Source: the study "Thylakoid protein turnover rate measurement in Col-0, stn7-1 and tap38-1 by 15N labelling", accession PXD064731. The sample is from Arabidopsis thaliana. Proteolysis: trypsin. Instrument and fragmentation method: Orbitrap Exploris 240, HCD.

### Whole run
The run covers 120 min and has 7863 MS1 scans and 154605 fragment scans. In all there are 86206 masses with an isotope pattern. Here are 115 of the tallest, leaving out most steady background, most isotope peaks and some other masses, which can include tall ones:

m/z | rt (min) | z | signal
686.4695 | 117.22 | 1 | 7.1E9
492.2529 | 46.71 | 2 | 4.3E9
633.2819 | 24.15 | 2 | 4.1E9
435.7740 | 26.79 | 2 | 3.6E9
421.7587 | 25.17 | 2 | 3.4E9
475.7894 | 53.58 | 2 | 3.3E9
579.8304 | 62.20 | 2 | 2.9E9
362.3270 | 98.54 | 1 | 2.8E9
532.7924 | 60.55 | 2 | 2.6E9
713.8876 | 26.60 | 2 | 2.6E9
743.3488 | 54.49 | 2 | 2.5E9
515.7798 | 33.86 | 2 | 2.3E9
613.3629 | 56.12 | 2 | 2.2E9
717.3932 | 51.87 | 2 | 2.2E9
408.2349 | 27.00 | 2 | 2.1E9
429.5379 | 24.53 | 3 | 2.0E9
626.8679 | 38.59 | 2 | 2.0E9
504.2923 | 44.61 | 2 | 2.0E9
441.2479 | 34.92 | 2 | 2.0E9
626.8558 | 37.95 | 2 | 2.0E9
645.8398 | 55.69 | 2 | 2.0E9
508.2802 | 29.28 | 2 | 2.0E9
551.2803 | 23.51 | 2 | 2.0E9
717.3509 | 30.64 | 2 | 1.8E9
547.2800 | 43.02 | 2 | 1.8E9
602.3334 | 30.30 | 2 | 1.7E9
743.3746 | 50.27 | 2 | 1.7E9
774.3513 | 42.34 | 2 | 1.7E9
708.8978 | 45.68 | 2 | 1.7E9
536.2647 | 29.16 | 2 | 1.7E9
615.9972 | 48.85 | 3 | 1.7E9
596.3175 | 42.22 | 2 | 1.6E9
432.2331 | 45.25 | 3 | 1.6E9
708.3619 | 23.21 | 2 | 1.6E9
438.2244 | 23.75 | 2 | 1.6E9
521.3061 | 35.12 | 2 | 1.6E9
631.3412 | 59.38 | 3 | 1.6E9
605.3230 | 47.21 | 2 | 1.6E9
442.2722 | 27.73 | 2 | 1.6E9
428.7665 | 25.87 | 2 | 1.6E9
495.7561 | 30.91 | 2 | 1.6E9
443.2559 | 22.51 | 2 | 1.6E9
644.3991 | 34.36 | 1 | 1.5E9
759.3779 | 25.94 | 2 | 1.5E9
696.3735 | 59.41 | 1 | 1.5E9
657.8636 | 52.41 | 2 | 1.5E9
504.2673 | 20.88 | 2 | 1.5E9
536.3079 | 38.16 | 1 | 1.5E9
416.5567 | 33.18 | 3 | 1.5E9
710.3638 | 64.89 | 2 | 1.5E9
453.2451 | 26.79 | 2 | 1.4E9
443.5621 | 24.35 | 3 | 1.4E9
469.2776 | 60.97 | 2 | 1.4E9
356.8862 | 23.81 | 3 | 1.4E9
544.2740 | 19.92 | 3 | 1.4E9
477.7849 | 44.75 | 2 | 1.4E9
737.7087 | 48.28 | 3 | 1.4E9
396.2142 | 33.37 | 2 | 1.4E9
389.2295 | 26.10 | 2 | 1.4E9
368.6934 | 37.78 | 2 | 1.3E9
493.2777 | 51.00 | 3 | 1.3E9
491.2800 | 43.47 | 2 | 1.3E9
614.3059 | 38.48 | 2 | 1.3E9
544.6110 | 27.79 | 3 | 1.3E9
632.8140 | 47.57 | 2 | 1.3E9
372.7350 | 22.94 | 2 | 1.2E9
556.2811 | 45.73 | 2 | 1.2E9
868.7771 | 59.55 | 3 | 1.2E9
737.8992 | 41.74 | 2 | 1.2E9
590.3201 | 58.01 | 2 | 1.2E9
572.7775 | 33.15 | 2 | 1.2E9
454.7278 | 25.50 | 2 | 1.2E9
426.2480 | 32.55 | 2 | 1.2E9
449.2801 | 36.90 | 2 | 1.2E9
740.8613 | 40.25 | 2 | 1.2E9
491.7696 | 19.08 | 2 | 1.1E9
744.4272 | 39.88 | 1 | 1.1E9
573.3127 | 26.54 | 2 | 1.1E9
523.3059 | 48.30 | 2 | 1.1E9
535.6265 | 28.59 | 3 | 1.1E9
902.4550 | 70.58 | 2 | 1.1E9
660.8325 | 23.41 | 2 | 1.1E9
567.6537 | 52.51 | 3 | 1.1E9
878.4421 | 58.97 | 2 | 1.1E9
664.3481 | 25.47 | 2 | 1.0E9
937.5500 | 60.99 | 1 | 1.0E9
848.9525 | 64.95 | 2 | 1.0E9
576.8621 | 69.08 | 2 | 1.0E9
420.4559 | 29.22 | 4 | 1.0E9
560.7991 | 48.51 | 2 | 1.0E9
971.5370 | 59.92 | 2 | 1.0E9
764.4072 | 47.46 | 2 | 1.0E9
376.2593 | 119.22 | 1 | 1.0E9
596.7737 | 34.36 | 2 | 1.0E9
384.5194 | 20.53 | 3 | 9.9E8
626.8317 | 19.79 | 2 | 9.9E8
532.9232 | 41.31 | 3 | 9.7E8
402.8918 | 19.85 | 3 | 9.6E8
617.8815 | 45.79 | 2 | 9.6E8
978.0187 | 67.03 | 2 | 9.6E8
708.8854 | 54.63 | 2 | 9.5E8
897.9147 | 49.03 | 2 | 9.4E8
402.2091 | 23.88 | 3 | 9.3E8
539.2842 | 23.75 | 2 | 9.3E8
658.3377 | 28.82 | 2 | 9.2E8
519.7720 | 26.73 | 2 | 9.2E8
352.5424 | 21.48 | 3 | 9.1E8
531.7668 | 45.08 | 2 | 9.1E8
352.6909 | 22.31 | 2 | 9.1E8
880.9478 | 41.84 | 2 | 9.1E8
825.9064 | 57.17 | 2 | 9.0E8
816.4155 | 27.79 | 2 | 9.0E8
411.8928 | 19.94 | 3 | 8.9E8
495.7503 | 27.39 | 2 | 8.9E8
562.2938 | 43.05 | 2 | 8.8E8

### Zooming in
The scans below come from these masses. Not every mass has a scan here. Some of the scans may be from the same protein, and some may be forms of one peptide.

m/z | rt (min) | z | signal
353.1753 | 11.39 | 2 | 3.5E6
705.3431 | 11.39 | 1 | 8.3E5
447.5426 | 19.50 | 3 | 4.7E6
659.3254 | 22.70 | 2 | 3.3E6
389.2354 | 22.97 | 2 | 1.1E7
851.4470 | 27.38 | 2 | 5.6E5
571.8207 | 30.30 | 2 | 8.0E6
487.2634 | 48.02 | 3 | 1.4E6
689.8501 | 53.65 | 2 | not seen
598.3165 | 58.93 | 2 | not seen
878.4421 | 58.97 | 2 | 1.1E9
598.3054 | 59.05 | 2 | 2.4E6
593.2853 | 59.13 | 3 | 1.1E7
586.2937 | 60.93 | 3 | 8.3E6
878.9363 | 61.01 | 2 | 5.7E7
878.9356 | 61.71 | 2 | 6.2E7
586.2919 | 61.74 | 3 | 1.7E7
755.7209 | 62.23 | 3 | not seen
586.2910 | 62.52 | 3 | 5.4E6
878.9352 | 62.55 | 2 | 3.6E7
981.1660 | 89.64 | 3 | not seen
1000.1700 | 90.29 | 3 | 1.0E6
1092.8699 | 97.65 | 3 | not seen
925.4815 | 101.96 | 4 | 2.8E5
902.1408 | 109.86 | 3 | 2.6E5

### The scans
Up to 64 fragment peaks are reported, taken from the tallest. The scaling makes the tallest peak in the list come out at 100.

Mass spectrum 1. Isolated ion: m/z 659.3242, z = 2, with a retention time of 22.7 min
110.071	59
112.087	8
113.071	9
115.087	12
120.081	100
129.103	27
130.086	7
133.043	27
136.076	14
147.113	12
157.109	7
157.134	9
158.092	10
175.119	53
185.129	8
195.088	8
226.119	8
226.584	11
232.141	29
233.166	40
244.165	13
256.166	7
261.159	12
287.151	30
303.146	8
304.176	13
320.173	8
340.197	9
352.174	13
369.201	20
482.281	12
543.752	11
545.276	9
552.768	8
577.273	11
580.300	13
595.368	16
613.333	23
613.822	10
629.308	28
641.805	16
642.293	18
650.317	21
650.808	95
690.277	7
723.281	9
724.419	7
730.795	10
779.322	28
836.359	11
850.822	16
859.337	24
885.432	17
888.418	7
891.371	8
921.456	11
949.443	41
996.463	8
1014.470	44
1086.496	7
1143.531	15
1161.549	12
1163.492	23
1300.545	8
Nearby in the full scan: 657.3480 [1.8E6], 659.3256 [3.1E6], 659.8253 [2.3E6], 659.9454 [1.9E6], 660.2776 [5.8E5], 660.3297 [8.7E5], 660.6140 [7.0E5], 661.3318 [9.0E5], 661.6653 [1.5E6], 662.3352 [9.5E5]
Matched peaks: none made
Best match: no reliable match

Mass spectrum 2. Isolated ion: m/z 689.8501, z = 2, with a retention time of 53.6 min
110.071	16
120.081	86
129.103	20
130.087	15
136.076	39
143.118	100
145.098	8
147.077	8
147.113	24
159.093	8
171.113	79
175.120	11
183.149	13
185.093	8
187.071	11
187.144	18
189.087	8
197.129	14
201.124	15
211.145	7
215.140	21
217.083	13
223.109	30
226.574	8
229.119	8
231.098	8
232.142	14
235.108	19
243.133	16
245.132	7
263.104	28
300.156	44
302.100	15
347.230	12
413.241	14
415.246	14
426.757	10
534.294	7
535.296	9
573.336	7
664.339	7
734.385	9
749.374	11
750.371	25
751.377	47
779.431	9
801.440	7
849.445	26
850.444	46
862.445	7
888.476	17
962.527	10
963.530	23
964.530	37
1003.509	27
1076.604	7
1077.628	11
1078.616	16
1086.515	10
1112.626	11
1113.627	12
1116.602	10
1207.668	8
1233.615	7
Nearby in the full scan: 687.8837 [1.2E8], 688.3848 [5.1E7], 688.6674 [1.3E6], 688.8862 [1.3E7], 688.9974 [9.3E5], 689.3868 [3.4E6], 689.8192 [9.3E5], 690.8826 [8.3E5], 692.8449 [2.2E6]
Matched peaks:
147.113 → y1 +K
573.336 → y5
801.440 → y7 +LD
888.476 → y8 +S
1003.509 → y9 +D
1116.602 → y10 +L
263.104 → b2 +FD
129.103 → y1-H2O
130.087 → y1-NH3
201.124 → y2-NH3
235.108 → a2
120.081 → F immonium
Best match: FDLDSLDQNLAK (prob. 0.50); alternatively FDIDSLDQNLAK (prob. 0.50)
The sequence fits with Ile and with Leu.

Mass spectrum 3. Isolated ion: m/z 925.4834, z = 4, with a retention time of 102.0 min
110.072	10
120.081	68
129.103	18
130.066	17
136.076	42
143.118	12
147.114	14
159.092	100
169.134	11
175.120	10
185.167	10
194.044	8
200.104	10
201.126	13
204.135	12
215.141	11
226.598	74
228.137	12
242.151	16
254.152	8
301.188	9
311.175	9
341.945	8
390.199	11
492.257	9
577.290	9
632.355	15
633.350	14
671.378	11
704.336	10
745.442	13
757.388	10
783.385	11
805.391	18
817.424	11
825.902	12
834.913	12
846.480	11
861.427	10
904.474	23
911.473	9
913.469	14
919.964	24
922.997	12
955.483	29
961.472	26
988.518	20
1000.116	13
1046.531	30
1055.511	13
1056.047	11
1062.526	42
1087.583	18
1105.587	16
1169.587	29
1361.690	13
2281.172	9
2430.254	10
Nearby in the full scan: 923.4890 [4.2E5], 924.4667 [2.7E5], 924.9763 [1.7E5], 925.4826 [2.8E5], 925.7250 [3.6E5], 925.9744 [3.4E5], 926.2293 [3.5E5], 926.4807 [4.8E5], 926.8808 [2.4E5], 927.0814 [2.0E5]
Matched peaks:
147.114 → y1 +K
204.135 → y2 +G
390.199 → y4 +DA
704.336 → y6 +WQ
805.391 → y7 +T
961.472 → y9 +GV
1062.526 → y10 +T
1361.690 → y12 +WL
834.913 → b14^2
919.964 → b16^2 +LG
955.483 → b17^2 +A
1169.587 → b21^2
913.469 → b24^3 +WLT
129.103 → y1-H2O
2430.254 → y23-NH3
825.902 → b14-H2O^2
1046.531 → b19-H2O^2
242.151 → int LGA
110.072 → H immonium
159.092 → W immonium
Best match: EC(+57.02)ELIHGRWAMLATLGALSVEWLTGVTWQDAGK (prob. 0.90)

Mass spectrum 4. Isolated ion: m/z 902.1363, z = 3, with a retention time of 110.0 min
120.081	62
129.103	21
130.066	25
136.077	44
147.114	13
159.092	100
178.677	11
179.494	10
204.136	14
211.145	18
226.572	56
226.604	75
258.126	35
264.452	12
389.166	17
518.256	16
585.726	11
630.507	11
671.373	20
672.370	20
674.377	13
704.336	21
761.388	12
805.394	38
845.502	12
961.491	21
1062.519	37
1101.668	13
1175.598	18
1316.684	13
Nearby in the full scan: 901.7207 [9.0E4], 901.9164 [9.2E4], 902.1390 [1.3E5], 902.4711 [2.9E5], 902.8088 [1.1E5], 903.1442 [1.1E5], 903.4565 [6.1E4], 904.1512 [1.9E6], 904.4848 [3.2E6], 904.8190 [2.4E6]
Relative to scan 3, the neutral mass is about 994.52 Da lighter. Recurring here: scan 3's y1, y2, y6, y7, y9 and y10.
Matched peaks:
147.114 → y1 +K
204.136 → y2 +G
518.256 → y5 +QDA
704.336 → y6 +W
805.394 → y7 +T
961.491 → y9 +GV
1062.519 → y10 +T
1175.598 → y11 +L
258.126 → b2 +WA
389.166 → b3 +M
129.103 → y1-H2O
159.092 → W immonium
Best match: WAMLATLGALSVEWLTGVTWQDAGK (prob. 0.90)

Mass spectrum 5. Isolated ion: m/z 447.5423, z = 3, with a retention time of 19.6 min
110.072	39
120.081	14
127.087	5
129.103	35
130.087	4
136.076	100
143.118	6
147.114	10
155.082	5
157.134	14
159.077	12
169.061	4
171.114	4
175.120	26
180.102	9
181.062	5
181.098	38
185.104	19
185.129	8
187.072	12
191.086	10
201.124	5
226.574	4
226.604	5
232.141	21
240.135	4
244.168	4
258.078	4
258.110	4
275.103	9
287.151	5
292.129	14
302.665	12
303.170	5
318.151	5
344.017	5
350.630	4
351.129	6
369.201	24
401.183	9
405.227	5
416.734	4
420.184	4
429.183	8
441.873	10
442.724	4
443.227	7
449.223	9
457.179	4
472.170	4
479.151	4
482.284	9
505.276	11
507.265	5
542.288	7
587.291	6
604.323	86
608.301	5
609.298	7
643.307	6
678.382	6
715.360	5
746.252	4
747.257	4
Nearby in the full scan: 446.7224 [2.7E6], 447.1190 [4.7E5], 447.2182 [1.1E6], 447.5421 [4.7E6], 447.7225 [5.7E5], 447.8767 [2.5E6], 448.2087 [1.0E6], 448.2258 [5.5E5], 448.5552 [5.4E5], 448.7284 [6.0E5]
Matched peaks:
175.120 → y1 +R
232.141 → y2 +G
369.201 → y3 +H
185.104 → y3^2
482.284 → y4 +I
442.724 → y7^2 +C(+57.02)EL
457.179 → b3 +FRE(+23.96)
746.252 → b5 +C(+57.02)E
287.151 → b2-NH3
429.183 → a3
110.072 → H immonium
120.081 → F immonium
Best match: FREC(+57.02)ELIHGR and an aluminium ion in place of three protons (+23.958 Da), position not fixed by the fragments (prob. 0.90)

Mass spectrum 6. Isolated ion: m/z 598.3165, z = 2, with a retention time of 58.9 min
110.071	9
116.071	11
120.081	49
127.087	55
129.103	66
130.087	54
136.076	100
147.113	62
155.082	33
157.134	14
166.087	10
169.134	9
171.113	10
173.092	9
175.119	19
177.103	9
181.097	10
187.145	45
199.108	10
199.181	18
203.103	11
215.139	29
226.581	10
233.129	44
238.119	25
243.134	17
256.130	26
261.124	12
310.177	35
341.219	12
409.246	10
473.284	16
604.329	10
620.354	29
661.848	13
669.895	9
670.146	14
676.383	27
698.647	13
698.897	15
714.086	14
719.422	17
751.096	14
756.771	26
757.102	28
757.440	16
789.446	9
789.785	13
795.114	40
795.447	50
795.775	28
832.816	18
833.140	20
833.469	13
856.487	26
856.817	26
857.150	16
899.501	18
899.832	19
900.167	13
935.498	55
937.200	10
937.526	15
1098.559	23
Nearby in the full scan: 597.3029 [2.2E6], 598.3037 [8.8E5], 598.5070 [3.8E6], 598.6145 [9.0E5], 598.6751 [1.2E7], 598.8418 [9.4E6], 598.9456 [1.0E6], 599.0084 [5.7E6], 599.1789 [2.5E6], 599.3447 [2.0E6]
Matched peaks:
175.119 → y1 +R
473.284 → y4 +GIQ
620.354 → y5 +F
719.422 → y6 +V
935.498 → y8 +SE
1098.559 → y9 +Y
261.124 → b2 +PY
233.129 → a2
120.081 → F immonium
136.076 → Y immonium
Best match: PYSEVFGIQR (prob. 0.40); alternatively PYSEVFGLQR (prob. 0.40)
The sequence fits with Ile and with Leu.

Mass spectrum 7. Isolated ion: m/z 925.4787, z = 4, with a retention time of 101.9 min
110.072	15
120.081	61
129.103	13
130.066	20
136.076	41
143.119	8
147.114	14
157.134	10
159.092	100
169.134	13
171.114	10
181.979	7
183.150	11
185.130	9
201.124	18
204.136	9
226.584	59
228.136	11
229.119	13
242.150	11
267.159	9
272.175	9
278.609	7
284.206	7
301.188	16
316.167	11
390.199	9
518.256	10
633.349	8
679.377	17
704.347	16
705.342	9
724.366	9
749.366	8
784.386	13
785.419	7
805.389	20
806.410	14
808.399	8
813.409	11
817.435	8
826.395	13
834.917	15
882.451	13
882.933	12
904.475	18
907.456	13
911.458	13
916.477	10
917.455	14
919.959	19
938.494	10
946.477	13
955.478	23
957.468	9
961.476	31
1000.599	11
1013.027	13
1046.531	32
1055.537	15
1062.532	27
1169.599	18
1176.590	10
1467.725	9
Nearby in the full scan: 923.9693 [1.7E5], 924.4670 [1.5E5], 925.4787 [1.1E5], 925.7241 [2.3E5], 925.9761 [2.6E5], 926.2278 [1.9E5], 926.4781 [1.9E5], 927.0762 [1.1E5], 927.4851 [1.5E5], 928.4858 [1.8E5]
Same precursor as scan 3 and at about the same time. The peaks in common include that scan's b21^2, y1, y2, y4, y6, y7, y9 and y10.
Matched peaks:
147.114 → y1 +K
204.136 → y2 +G
390.199 → y4 +DA
518.256 → y5 +Q
704.347 → y6 +W
805.389 → y7 +T
904.475 → y8 +V
961.476 → y9 +G
1062.532 → y10 +T
784.386 → b13^2
834.917 → b14^2 +T
919.959 → b16^2 +LG
955.478 → b17^2 +A
1055.537 → b19^2 +LS
1169.599 → b21^2 +VE
129.103 → y1-H2O
826.395 → b14-NH3^2
882.451 → b15-H2O^2
882.933 → b15-NH3^2
911.458 → b16-NH3^2
946.477 → b17-H2O^2
1046.531 → b19-H2O^2
143.119 → int LG-CO
157.134 → int LA-CO
171.114 → int LG
185.130 → int LA
201.124 → int LS
229.119 → int VE
242.150 → int LGA
110.072 → H immonium
159.092 → W immonium
Best match: EC(+57.02)ELIHGRWAMLATLGALSVEWLTGVTWQDAGK (prob. 0.90)

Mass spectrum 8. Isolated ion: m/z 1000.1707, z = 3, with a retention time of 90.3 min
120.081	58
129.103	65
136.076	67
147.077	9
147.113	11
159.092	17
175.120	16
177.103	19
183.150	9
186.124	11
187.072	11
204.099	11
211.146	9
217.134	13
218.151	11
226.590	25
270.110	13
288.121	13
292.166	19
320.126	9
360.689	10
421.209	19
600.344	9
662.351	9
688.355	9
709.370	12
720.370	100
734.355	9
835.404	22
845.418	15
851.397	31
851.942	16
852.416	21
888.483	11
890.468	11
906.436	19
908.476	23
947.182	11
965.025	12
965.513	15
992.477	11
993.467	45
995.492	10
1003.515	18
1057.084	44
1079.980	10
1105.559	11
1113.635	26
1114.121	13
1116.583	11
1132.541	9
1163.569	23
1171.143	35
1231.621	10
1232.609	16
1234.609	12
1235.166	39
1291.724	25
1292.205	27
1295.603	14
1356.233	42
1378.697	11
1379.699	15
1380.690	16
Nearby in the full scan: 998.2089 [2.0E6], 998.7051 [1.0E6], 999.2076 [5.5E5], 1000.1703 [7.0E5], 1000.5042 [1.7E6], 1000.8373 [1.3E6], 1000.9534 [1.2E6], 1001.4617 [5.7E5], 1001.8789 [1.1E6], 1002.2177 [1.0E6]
Matched peaks:
147.113 → y1 +K
218.151 → y2 +A
888.483 → y8
1003.515 → y9 +D
1116.583 → y10 +L
1231.621 → y11 +D
1378.697 → y12 +F
320.126 → b3 +GFD
734.355 → b7
129.103 → y1-H2O
177.103 → a2
120.081 → F immonium
136.076 → Y immonium
1379.699 → y12 M+1
1380.690 → y12 M+2
Best match: GFDPFGLGKPAEYLQFDLDSLDQNLAK (prob. 0.45); alternatively GFDPFGLGKPAEYLQFDIDSLDQNLAK (prob. 0.45)
The sequence fits with Ile and with Leu.

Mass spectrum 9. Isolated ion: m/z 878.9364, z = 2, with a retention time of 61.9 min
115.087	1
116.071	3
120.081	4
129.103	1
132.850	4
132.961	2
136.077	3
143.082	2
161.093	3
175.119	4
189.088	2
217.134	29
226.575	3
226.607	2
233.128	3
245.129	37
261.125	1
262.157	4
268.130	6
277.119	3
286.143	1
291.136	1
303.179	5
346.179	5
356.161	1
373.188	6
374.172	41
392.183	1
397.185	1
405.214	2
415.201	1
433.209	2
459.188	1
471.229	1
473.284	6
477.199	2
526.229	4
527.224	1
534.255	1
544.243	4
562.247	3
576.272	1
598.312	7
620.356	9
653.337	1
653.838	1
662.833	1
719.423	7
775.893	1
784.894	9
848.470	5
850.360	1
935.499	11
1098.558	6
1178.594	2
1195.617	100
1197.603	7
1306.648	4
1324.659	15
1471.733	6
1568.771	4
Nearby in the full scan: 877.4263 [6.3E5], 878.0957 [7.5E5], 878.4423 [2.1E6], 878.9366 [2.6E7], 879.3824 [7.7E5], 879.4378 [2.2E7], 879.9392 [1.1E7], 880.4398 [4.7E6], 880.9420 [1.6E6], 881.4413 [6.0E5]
Matched peaks:
175.119 → y1 +R
303.179 → y2 +Q
473.284 → y4 +GI
620.356 → y5 +F
719.423 → y6 +V
848.470 → y7 +E
935.499 → y8 +S
1098.558 → y9 +Y
1195.617 → y10 +P
598.312 → y10^2
1324.659 → y11 +Q(+0.98)
662.833 → y11^2
1471.733 → y12 +F
1568.771 → y13 +P
784.894 → y13^2
189.088 → b2 +ST
286.143 → b3 +P
433.209 → b4 +F
562.247 → b5 +Q(+0.98)
1178.594 → y10-NH3
1306.648 → y11-H2O
775.893 → y13-H2O^2
268.130 → b3-H2O
415.201 → b4-H2O
544.243 → b5-H2O
161.093 → a2
405.214 → a4
534.255 → a5
217.134 → int PF-CO
233.128 → int PY-CO
245.129 → int PF
261.125 → int PY
277.119 → int FQ(+0.98)
346.179 → int TPF
374.172 → int PFQ(+0.98)
471.229 → int PFQ(+0.98)P
477.199 → int Q(+0.98)PYS
576.272 → int PYSEV
120.081 → F immonium
136.077 → Y immonium
Best match: STPFQ(+0.98)PYSEVFGIQR (prob. 0.50); alternatively STPFQ(+0.98)PYSEVFGLQR (prob. 0.50)
The sequence fits with Ile and with Leu.

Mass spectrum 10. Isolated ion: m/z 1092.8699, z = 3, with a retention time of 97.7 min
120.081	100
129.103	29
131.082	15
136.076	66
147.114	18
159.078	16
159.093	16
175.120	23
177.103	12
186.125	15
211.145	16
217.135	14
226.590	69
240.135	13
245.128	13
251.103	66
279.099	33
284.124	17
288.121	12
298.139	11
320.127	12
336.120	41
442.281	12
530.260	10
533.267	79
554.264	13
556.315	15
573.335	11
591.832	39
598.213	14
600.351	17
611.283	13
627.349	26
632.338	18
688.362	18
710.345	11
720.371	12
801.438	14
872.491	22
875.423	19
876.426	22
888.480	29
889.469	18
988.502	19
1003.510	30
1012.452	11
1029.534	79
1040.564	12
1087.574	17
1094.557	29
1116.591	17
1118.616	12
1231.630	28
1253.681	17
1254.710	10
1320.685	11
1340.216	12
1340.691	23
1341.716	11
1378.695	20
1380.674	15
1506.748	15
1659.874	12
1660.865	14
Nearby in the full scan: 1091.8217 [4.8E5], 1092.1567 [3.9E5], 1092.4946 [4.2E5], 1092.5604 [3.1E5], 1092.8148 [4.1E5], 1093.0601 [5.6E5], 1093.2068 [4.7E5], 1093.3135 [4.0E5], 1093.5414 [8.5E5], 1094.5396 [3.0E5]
Matched peaks:
147.114 → y1 +K
573.335 → y5
688.362 → y6 +D
801.438 → y7 +L
888.480 → y8 +S
1003.510 → y9 +D
1116.591 → y10 +L
1231.630 → y11 +D
1378.695 → y12 +F
1506.748 → y13 +Q
279.099 → b2 +DY
336.120 → b3 +G
598.213 → b5 +FD
1012.452 → b9
129.103 → y1-H2O
556.315 → y5-NH3
251.103 → a2
298.139 → int PAE
320.127 → int GFD
600.351 → int PFGLGK
120.081 → F immonium
136.076 → Y immonium
Best match: DYGFDPFGLGKPAEYLQFDLDSLDQNLAK (prob. 0.50); alternatively DYGFDPFGLGKPAEYLQFDIDSLDQNLAK (prob. 0.50)
The sequence fits with Ile and with Leu.

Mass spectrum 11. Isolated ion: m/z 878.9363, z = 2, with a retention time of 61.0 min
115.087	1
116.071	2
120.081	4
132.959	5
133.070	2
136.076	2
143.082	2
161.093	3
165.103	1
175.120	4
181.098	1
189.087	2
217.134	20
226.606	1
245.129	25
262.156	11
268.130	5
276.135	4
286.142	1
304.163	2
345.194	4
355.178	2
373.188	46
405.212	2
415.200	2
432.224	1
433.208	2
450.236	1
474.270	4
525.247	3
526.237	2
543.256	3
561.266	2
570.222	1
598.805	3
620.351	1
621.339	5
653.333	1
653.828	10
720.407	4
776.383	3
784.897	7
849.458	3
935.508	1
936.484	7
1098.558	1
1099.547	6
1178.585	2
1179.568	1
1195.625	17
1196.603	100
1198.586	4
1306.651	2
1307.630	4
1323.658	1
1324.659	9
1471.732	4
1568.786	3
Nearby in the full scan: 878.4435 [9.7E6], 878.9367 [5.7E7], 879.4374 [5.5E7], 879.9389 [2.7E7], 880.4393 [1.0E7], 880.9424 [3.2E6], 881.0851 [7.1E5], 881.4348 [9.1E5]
Matched peaks:
175.120 → y1 +R
304.163 → y2 +Q(+0.98)
474.270 → y4 +GI
621.339 → y5 +F
720.407 → y6 +V
849.458 → y7 +E
936.484 → y8 +S
1099.547 → y9 +Y
1196.603 → y10 +P
598.805 → y10^2
1324.659 → y11 +Q
1471.732 → y12 +F
1568.786 → y13 +P
784.897 → y13^2
189.087 → b2 +ST
286.142 → b3 +P
433.208 → b4 +F
561.266 → b5 +Q
1178.585 → y10-H2O
1179.568 → y10-NH3
1306.651 → y11-H2O
1307.630 → y11-NH3
653.828 → y11-H2O^2
776.383 → y13-NH3^2
268.130 → b3-H2O
415.200 → b4-H2O
543.256 → b5-H2O
161.093 → a2
405.212 → a4
217.134 → int PF-CO
245.129 → int PF
276.135 → int FQ
373.188 → int PFQ
120.081 → F immonium
136.076 → Y immonium
Best match: STPFQPYSEVFGIQ(+0.98)R (prob. 0.50); alternatively STPFQPYSEVFGLQ(+0.98)R (prob. 0.50)
The sequence fits with Ile and with Leu.

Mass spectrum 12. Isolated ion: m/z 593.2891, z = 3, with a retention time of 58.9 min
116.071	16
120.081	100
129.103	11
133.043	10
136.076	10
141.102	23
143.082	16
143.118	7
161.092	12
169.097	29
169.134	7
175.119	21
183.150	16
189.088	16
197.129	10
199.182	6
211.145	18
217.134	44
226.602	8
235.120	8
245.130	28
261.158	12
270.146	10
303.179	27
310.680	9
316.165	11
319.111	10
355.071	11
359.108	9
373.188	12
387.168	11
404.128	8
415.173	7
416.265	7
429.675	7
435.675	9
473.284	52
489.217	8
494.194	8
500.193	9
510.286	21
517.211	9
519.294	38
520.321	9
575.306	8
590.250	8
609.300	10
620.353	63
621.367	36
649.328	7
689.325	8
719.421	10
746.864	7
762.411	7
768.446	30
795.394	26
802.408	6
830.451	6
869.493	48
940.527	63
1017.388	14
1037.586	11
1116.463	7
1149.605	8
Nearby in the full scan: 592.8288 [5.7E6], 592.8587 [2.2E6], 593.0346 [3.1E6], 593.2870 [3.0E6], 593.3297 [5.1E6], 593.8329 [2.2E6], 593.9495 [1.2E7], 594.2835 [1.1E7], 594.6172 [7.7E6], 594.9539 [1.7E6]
Matched peaks:
175.119 → y1 +R
303.179 → y2 +Q
416.265 → y3 +I
473.284 → y4 +G
620.353 → y5 +F
310.680 → y5^2
719.421 → y6 +V
609.300 → y10^2
746.864 → y12^2 +FQ
795.394 → y13^2 +P
189.088 → b2 +ST
161.092 → a2
373.188 → int PFQ
120.081 → F immonium
136.076 → Y immonium
Best match: STPFQPYSEVFGIQR plus a sodium ion in place of a proton (+21.982 Da), site not determined (prob. 0.45); alternatively STPFQPYSEVFGLQR with a sodium ion in place of a proton (+21.982 Da); the site is not settled (prob. 0.45)
The sequence fits with Ile and with Leu.

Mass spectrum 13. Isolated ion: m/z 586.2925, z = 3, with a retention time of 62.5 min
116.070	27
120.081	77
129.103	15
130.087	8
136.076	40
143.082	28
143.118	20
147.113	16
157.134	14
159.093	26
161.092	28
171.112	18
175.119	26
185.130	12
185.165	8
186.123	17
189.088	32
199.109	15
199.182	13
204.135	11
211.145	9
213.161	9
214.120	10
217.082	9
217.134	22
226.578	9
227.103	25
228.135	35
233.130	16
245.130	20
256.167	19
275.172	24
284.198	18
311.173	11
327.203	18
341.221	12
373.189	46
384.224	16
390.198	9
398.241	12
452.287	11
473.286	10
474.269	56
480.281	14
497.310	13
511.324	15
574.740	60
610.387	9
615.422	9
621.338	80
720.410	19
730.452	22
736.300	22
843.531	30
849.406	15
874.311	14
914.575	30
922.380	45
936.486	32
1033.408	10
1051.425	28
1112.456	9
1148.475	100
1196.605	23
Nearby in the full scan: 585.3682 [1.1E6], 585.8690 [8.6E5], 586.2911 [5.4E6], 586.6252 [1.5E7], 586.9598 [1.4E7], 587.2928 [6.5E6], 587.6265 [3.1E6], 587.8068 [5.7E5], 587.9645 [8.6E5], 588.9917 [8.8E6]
Matched peaks:
175.119 → y1 +R
474.269 → y4 +GIQ(+0.98)
621.338 → y5 +F
311.173 → y5^2
720.410 → y6 +V
936.486 → y8 +SE
1196.605 → y10 +PY
189.088 → b2 +ST
161.092 → a2
373.189 → int PFQ
120.081 → F immonium
136.076 → Y immonium
Best match: STPFQPYSEVFGIQ(+0.98)R (prob. 0.50); alternatively STPFQPYSEVFGLQ(+0.98)R (prob. 0.50)
The sequence fits with Ile and with Leu.

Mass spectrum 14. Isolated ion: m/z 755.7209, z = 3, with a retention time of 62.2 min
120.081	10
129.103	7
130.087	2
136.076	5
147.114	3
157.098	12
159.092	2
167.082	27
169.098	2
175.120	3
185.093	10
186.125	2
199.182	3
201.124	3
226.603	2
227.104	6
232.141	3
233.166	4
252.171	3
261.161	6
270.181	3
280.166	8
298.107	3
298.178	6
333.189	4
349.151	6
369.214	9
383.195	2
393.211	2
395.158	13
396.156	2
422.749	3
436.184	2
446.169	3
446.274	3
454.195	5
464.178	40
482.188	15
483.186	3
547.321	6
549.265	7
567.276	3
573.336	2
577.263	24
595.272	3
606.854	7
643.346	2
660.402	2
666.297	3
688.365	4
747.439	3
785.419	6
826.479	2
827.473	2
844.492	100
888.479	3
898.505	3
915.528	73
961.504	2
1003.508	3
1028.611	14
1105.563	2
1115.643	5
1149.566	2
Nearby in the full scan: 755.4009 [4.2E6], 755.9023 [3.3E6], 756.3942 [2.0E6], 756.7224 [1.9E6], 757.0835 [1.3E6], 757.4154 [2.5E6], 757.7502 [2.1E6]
Matched peaks:
147.114 → y1 +K
573.336 → y5
688.365 → y6 +D
888.479 → y8 +SL
1003.508 → y9 +D
186.125 → b2 +GK
1149.566 → b10
129.103 → y1-H2O
130.087 → y1-NH3
201.124 → y2-NH3
169.098 → b2-NH3
120.081 → F immonium
136.076 → Y immonium
Best match: GKPAEYLQFDLDSLDQNLAK (prob. 0.45); alternatively GKPAEYLQFDIDSLDQNLAK (prob. 0.45)
The sequence fits with Ile and with Leu.

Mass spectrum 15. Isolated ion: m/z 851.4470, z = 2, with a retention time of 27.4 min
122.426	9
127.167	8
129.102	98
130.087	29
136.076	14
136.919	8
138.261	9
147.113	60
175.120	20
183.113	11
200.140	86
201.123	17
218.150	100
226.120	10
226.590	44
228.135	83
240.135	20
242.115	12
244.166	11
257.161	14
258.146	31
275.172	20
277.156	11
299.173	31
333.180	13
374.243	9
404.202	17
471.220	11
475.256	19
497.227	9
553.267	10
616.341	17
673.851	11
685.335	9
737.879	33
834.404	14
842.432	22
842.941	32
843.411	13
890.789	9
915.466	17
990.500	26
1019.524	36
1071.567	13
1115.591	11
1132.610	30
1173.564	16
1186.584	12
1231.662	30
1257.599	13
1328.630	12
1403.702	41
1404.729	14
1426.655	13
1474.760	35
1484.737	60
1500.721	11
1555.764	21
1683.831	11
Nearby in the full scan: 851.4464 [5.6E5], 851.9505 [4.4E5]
Matched peaks:
147.113 → y1 +K
218.150 → y2 +A
333.180 → y3 +D
475.256 → y5 +AA
1019.524 → y10
1132.610 → y11 +I
1231.662 → y12 +V
616.341 → y12^2
673.851 → y13^2 +D
1403.702 → y14 +G
1474.760 → y15 +A
737.879 → y15^2
228.135 → b2 +NL
299.173 → b3 +A
471.220 → b5 +GD
1484.737 → b15
1555.764 → b16 +A
129.102 → y1-H2O
130.087 → y1-NH3
201.123 → y2-NH3
1115.591 → y11-NH3
553.267 → b6-NH3
200.140 → a2
842.432 → parent-H2O^2
842.941 → parent-NH3^2
Best match: NLAGDVIGTRTEAADAK (prob. 0.99)

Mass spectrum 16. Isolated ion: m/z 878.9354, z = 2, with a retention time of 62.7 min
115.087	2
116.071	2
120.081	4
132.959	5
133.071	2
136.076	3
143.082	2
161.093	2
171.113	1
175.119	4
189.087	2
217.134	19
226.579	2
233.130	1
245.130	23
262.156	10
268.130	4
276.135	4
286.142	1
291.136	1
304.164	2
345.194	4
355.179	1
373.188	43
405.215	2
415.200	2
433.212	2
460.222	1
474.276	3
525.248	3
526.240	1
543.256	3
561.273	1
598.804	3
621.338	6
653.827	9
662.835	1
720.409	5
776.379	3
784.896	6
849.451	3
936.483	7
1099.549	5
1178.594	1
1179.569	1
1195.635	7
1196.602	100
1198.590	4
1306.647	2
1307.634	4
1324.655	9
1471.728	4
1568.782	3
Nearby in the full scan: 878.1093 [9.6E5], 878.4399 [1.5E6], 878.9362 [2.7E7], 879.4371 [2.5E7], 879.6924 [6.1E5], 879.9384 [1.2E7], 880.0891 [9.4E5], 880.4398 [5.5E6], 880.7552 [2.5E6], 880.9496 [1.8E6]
Matched peaks:
175.119 → y1 +R
304.164 → y2 +Q(+0.98)
474.276 → y4 +GI
621.338 → y5 +F
720.409 → y6 +V
849.451 → y7 +E
936.483 → y8 +S
1099.549 → y9 +Y
1196.602 → y10 +P
598.804 → y10^2
1324.655 → y11 +Q
662.835 → y11^2
1471.728 → y12 +F
1568.782 → y13 +P
784.896 → y13^2
189.087 → b2 +ST
286.142 → b3 +P
433.212 → b4 +F
561.273 → b5 +Q
1178.594 → y10-H2O
1179.569 → y10-NH3
1306.647 → y11-H2O
1307.634 → y11-NH3
653.827 → y11-H2O^2
776.379 → y13-NH3^2
268.130 → b3-H2O
415.200 → b4-H2O
543.256 → b5-H2O
161.093 → a2
405.215 → a4
171.113 → int GI
217.134 → int PF-CO
245.130 → int PF
276.135 → int FQ
373.188 → int PFQ
120.081 → F immonium
136.076 → Y immonium
Best match: STPFQPYSEVFGIQ(+0.98)R (prob. 0.50); alternatively STPFQPYSEVFGLQ(+0.98)R (prob. 0.50)
The sequence fits with Ile and with Leu.

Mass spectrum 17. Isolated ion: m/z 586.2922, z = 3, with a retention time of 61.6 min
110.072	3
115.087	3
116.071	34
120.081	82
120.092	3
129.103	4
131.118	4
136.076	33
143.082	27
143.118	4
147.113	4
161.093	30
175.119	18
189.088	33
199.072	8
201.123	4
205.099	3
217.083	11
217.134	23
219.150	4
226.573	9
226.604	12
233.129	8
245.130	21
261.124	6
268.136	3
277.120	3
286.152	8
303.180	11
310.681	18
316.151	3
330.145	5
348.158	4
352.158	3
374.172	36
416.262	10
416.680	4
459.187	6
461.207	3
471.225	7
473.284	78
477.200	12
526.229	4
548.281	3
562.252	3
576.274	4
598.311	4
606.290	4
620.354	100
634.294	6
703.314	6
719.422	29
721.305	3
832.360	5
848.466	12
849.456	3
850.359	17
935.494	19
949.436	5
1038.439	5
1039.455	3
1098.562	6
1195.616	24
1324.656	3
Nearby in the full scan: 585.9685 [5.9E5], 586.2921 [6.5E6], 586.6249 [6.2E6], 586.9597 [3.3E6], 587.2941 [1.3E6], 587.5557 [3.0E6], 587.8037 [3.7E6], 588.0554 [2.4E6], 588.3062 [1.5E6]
Matched peaks:
175.119 → y1 +R
303.180 → y2 +Q
416.262 → y3 +I
473.284 → y4 +G
620.354 → y5 +F
310.681 → y5^2
719.422 → y6 +V
848.466 → y7 +E
935.494 → y8 +S
1098.562 → y9 +Y
1195.616 → y10 +P
598.311 → y10^2
1324.656 → y11 +Q(+0.98)
189.088 → b2 +ST
562.252 → b5 +PFQ(+0.98)
1038.439 → b9
286.152 → y2-NH3
161.093 → a2
199.072 → int SE-H2O
205.099 → int FG
217.083 → int SE
217.134 → int PF-CO
233.129 → int PY-CO
245.130 → int PF
261.124 → int PY
277.120 → int FQ(+0.98)
316.151 → int SEV
330.145 → int PYS-H2O
348.158 → int PYS
374.172 → int PFQ(+0.98)
471.225 → int PFQ(+0.98)P
477.200 → int Q(+0.98)PYS
120.081 → F immonium
136.076 → Y immonium
Best match: STPFQ(+0.98)PYSEVFGIQR (prob. 0.50); alternatively STPFQ(+0.98)PYSEVFGLQR (prob. 0.50)
The sequence fits with Ile and with Leu.

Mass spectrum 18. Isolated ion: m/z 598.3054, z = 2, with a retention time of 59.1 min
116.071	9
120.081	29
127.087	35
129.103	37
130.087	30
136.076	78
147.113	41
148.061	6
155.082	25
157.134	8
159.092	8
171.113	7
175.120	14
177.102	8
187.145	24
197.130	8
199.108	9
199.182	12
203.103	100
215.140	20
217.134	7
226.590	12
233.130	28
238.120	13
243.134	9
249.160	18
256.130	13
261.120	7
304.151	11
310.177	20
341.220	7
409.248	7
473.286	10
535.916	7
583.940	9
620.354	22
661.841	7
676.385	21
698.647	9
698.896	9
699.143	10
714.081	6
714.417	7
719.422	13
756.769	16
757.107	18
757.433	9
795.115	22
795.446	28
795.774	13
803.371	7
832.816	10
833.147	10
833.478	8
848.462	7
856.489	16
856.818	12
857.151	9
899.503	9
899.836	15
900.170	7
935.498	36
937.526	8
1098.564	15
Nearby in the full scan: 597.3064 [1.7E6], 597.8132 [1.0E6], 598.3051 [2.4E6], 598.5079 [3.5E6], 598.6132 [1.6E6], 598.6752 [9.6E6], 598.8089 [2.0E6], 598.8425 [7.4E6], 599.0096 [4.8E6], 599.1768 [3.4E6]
Matched peaks:
175.120 → y1 +R
473.286 → y4 +GIQ
620.354 → y5 +F
719.422 → y6 +V
848.462 → y7 +E
935.498 → y8 +S
1098.564 → y9 +Y
233.130 → a2
120.081 → F immonium
136.076 → Y immonium
Best match: PYSEVFGIQR (prob. 0.45); alternatively PYSEVFGLQR (prob. 0.45)
The sequence fits with Ile and with Leu.

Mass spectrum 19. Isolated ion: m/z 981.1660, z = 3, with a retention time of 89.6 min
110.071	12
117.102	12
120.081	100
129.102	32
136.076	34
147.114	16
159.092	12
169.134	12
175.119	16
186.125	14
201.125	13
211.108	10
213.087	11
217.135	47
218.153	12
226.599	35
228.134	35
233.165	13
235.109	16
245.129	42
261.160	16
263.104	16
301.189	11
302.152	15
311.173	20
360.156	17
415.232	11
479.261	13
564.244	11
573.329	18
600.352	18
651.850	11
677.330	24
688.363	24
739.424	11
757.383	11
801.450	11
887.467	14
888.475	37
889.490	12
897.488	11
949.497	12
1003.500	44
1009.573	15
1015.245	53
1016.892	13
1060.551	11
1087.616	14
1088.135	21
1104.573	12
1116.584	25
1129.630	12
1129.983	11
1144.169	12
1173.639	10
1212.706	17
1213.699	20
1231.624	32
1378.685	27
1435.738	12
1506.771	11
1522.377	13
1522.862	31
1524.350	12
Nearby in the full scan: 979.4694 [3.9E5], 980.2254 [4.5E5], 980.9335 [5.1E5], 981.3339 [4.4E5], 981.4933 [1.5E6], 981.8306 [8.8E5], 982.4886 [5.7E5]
Matched peaks:
147.114 → y1 +K
218.153 → y2 +A
573.329 → y5 +QNL
688.363 → y6 +D
801.450 → y7 +L
888.475 → y8 +S
1003.500 → y9 +D
1116.584 → y10 +L
1231.624 → y11 +D
1378.685 → y12 +F
1506.771 → y13 +Q
1104.573 → y19^2
263.104 → b2 +FD
360.156 → b3 +P
564.244 → b5 +FG
677.330 → b6 +L
1435.738 → b13
129.102 → y1-H2O
201.125 → y2-NH3
235.109 → a2
186.125 → int GK
213.087 → int DP
217.135 → int PF-CO
228.134 → int NL
245.129 → int PF
302.152 → int PFG
415.232 → int PFGL
600.352 → int PFGLGK
120.081 → F immonium
136.076 → Y immonium
Best match: FDPFGLGKPAEYLQFDLDSLDQNLAK (prob. 0.50); alternatively FDPFGLGKPAEYLQFDIDSLDQNLAK (prob. 0.50)
The sequence fits with Ile and with Leu.

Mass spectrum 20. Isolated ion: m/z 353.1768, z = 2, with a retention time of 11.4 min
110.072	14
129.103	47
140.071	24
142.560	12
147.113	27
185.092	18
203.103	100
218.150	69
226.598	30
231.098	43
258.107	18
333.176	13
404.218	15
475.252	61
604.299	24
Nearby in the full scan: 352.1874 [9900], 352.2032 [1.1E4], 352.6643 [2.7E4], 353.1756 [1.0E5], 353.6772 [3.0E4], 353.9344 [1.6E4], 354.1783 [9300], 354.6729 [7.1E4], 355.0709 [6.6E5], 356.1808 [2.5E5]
Compared with scan 15, this peptide measures about 996.54 Da lighter. Recurring here: scan 15's y1, y2, y3 and y5.
Matched peaks:
147.113 → y1 +K
218.150 → y2 +A
333.176 → y3 +D
404.218 → y4 +A
475.252 → y5 +A
604.299 → y6 +E
231.098 → b2 +TE
129.103 → y1-H2O
203.103 → a2
258.107 → int AAD
Best match: TEAADAK (prob. 0.99)

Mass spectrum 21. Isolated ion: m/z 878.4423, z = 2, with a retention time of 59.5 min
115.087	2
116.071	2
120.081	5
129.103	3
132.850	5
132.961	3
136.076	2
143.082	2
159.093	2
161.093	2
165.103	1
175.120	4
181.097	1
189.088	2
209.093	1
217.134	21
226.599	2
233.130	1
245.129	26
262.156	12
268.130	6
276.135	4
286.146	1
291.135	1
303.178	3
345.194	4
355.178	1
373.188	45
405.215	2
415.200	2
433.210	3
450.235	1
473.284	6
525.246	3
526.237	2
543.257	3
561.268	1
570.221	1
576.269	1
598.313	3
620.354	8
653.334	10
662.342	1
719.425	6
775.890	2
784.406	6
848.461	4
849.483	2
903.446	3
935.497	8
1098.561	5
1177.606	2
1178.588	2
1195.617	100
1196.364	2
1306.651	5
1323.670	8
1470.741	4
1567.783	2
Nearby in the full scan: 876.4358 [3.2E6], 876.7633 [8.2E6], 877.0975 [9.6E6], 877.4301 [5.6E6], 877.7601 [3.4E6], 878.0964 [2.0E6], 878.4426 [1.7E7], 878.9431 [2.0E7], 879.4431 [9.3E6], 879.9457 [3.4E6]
Matched peaks:
175.120 → y1 +R
303.178 → y2 +Q
473.284 → y4 +GI
620.354 → y5 +F
719.425 → y6 +V
848.461 → y7 +E
935.497 → y8 +S
1098.561 → y9 +Y
1195.617 → y10 +P
598.313 → y10^2
1323.670 → y11 +Q
662.342 → y11^2
1470.741 → y12 +F
1567.783 → y13 +P
784.406 → y13^2
189.088 → b2 +ST
433.210 → b4 +PF
561.268 → b5 +Q
1177.606 → y10-H2O
1178.588 → y10-NH3
1306.651 → y11-NH3
653.334 → y11-H2O^2
775.890 → y13-NH3^2
268.130 → b3-H2O
415.200 → b4-H2O
543.257 → b5-H2O
161.093 → a2
405.215 → a4
217.134 → int PF-CO
245.129 → int PF
276.135 → int FQ
373.188 → int PFQ
576.269 → int PYSEV
120.081 → F immonium
136.076 → Y immonium
Best match: STPFQPYSEVFGIQR (prob. 0.50); alternatively STPFQPYSEVFGLQR (prob. 0.50)
The sequence fits with Ile and with Leu.

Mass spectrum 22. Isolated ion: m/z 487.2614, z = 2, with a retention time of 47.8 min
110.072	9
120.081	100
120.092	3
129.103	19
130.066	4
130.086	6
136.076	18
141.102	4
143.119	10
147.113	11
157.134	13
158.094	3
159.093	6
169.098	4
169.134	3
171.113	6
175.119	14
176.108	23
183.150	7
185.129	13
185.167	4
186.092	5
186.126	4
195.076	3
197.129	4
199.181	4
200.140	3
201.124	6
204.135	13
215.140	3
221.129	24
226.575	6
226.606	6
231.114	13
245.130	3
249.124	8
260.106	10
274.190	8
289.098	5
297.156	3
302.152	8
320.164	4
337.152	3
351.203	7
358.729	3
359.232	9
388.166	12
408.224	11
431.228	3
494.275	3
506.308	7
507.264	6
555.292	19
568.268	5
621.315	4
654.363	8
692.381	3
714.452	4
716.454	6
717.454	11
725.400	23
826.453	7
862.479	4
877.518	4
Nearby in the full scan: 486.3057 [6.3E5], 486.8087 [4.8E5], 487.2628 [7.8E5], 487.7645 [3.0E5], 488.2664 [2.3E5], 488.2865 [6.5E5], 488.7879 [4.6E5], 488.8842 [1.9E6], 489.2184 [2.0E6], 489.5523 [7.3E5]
Matched peaks:
147.113 → y1 +K
204.135 → y2 +G
351.203 → y3 +F
408.224 → y4 +G
555.292 → y5 +F
654.363 → y6 +V
725.400 → y7 +A
826.453 → y8 +T
249.124 → b2 +FT
320.164 → b3 +A
129.103 → y1-H2O
130.086 → y1-NH3
186.126 → y2-H2O
231.114 → b2-H2O
302.152 → b3-H2O
221.129 → a2
143.119 → int AV-CO
171.113 → int AV
120.081 → F immonium
Best match: FTAVFGFGK (prob. 0.99)

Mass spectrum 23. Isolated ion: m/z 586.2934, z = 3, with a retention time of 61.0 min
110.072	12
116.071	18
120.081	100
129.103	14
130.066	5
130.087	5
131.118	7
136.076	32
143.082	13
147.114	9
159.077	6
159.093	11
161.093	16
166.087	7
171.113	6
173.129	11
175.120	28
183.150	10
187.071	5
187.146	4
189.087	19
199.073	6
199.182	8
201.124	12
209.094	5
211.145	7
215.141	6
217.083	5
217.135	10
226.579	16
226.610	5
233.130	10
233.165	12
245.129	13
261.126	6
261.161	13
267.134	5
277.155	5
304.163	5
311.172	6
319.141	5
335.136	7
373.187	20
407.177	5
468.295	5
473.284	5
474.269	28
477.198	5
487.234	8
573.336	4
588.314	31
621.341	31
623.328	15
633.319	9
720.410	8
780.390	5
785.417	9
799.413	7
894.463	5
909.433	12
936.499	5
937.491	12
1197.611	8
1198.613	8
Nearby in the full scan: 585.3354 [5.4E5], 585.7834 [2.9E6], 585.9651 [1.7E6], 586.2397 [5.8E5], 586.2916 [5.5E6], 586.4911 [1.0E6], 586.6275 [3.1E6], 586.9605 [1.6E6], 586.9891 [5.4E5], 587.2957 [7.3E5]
Matched peaks:
175.120 → y1 +R
304.163 → y2 +Q(+0.98)
474.269 → y4 +GI
621.341 → y5 +F
311.172 → y5^2
720.410 → y6 +V
189.087 → b2 +ST
161.093 → a2
373.187 → int PFQ
477.198 → int PYSE
120.081 → F immonium
136.076 → Y immonium
Best match: STPFQPYSEVFGIQ(+0.98)R (prob. 0.40); alternatively STPFQPYSEVFGLQ(+0.98)R (prob. 0.40)
The sequence fits with Ile and with Leu.

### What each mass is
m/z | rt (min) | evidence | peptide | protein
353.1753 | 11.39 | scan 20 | TEAADAK | LHCB4.1
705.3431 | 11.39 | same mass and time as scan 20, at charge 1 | TEAADAK | LHCB4.1
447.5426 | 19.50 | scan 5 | FREC(+57.02)ELIHGR, carrying an aluminium ion in place of three protons (+23.958 Da) at an undetermined site | LHCB4.1 (or a close relative)
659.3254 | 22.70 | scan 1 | unknown | -
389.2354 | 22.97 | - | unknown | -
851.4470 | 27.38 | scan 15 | NLAGDVIGTRTEAADAK | LHCB4.1
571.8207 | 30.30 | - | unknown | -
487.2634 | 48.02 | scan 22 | FTAVFGFGK | LHCB4.1
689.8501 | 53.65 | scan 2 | FDLDSLDQNLAK (I or L uncertain) | LHCB4.1 (or a close relative)
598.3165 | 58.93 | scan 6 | PYSEVFGIQR (I or L uncertain) | LHCB4.1 (or a close relative)
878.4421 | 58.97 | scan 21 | STPFQPYSEVFGIQR (I or L uncertain) | LHCB4.1 (or a close relative)
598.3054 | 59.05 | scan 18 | PYSEVFGIQR (I or L uncertain) | LHCB4.1 (or a close relative)
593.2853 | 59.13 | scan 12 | STPFQPYSEVFGIQR with a sodium ion in place of a proton (+21.982 Da) (unlocalised) (I or L uncertain) | LHCB4.1 (or a close relative)
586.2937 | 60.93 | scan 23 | STPFQPYSEVFGIQ(+0.98)R (only a guess) | LHCB4.1 (or a close relative), if the peptide is right
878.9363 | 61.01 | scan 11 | STPFQPYSEVFGIQ(+0.98)R (I or L uncertain) | LHCB4.1 (or a close relative)
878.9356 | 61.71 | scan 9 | STPFQ(+0.98)PYSEVFGIQR (I or L uncertain) | LHCB4.1 (or a close relative)
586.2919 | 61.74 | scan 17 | STPFQ(+0.98)PYSEVFGIQR (I or L uncertain) | LHCB4.1 (or a close relative)
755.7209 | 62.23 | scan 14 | GKPAEYLQFDLDSLDQNLAK (I or L uncertain) | LHCB4.1 (or a close relative)
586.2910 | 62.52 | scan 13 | STPFQPYSEVFGIQ(+0.98)R (I or L uncertain) | LHCB4.1 (or a close relative)
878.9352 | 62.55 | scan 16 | STPFQPYSEVFGIQ(+0.98)R (I or L uncertain) | LHCB4.1 (or a close relative)
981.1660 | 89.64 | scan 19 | FDPFGLGKPAEYLQFDLDSLDQNLAK (I or L uncertain) | LHCB4.1 (or a close relative)
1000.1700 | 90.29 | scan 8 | GFDPFGLGKPAEYLQFDLDSLDQNLAK (I or L uncertain) | LHCB4.1 (or a close relative)
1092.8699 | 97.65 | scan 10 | DYGFDPFGLGKPAEYLQFDLDSLDQNLAK (I or L uncertain) | LHCB4.1 (or a close relative)
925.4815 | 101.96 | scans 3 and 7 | EC(+57.02)ELIHGRWAMLATLGALSVEWLTGVTWQDAGK | LHCB4.1
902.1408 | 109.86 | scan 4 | WAMLATLGALSVEWLTGVTWQDAGK | LHCB4.1

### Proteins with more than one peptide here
- Scans 2, 3, 4, 5, 6, 7, 8, 9, 10, 11, 12, 13, 14, 15, 16, 17, 18, 19, 20, 21 and 22: 13 peptides of Chlorophyll a-b binding protein CP29.1, chloroplastic (LHCB4.1, Q07473). These scans cover residues 30-38 and 75-170 of its 290 residues. 8 of the peptides could also come from a close relative. Scan 23 may belong here too.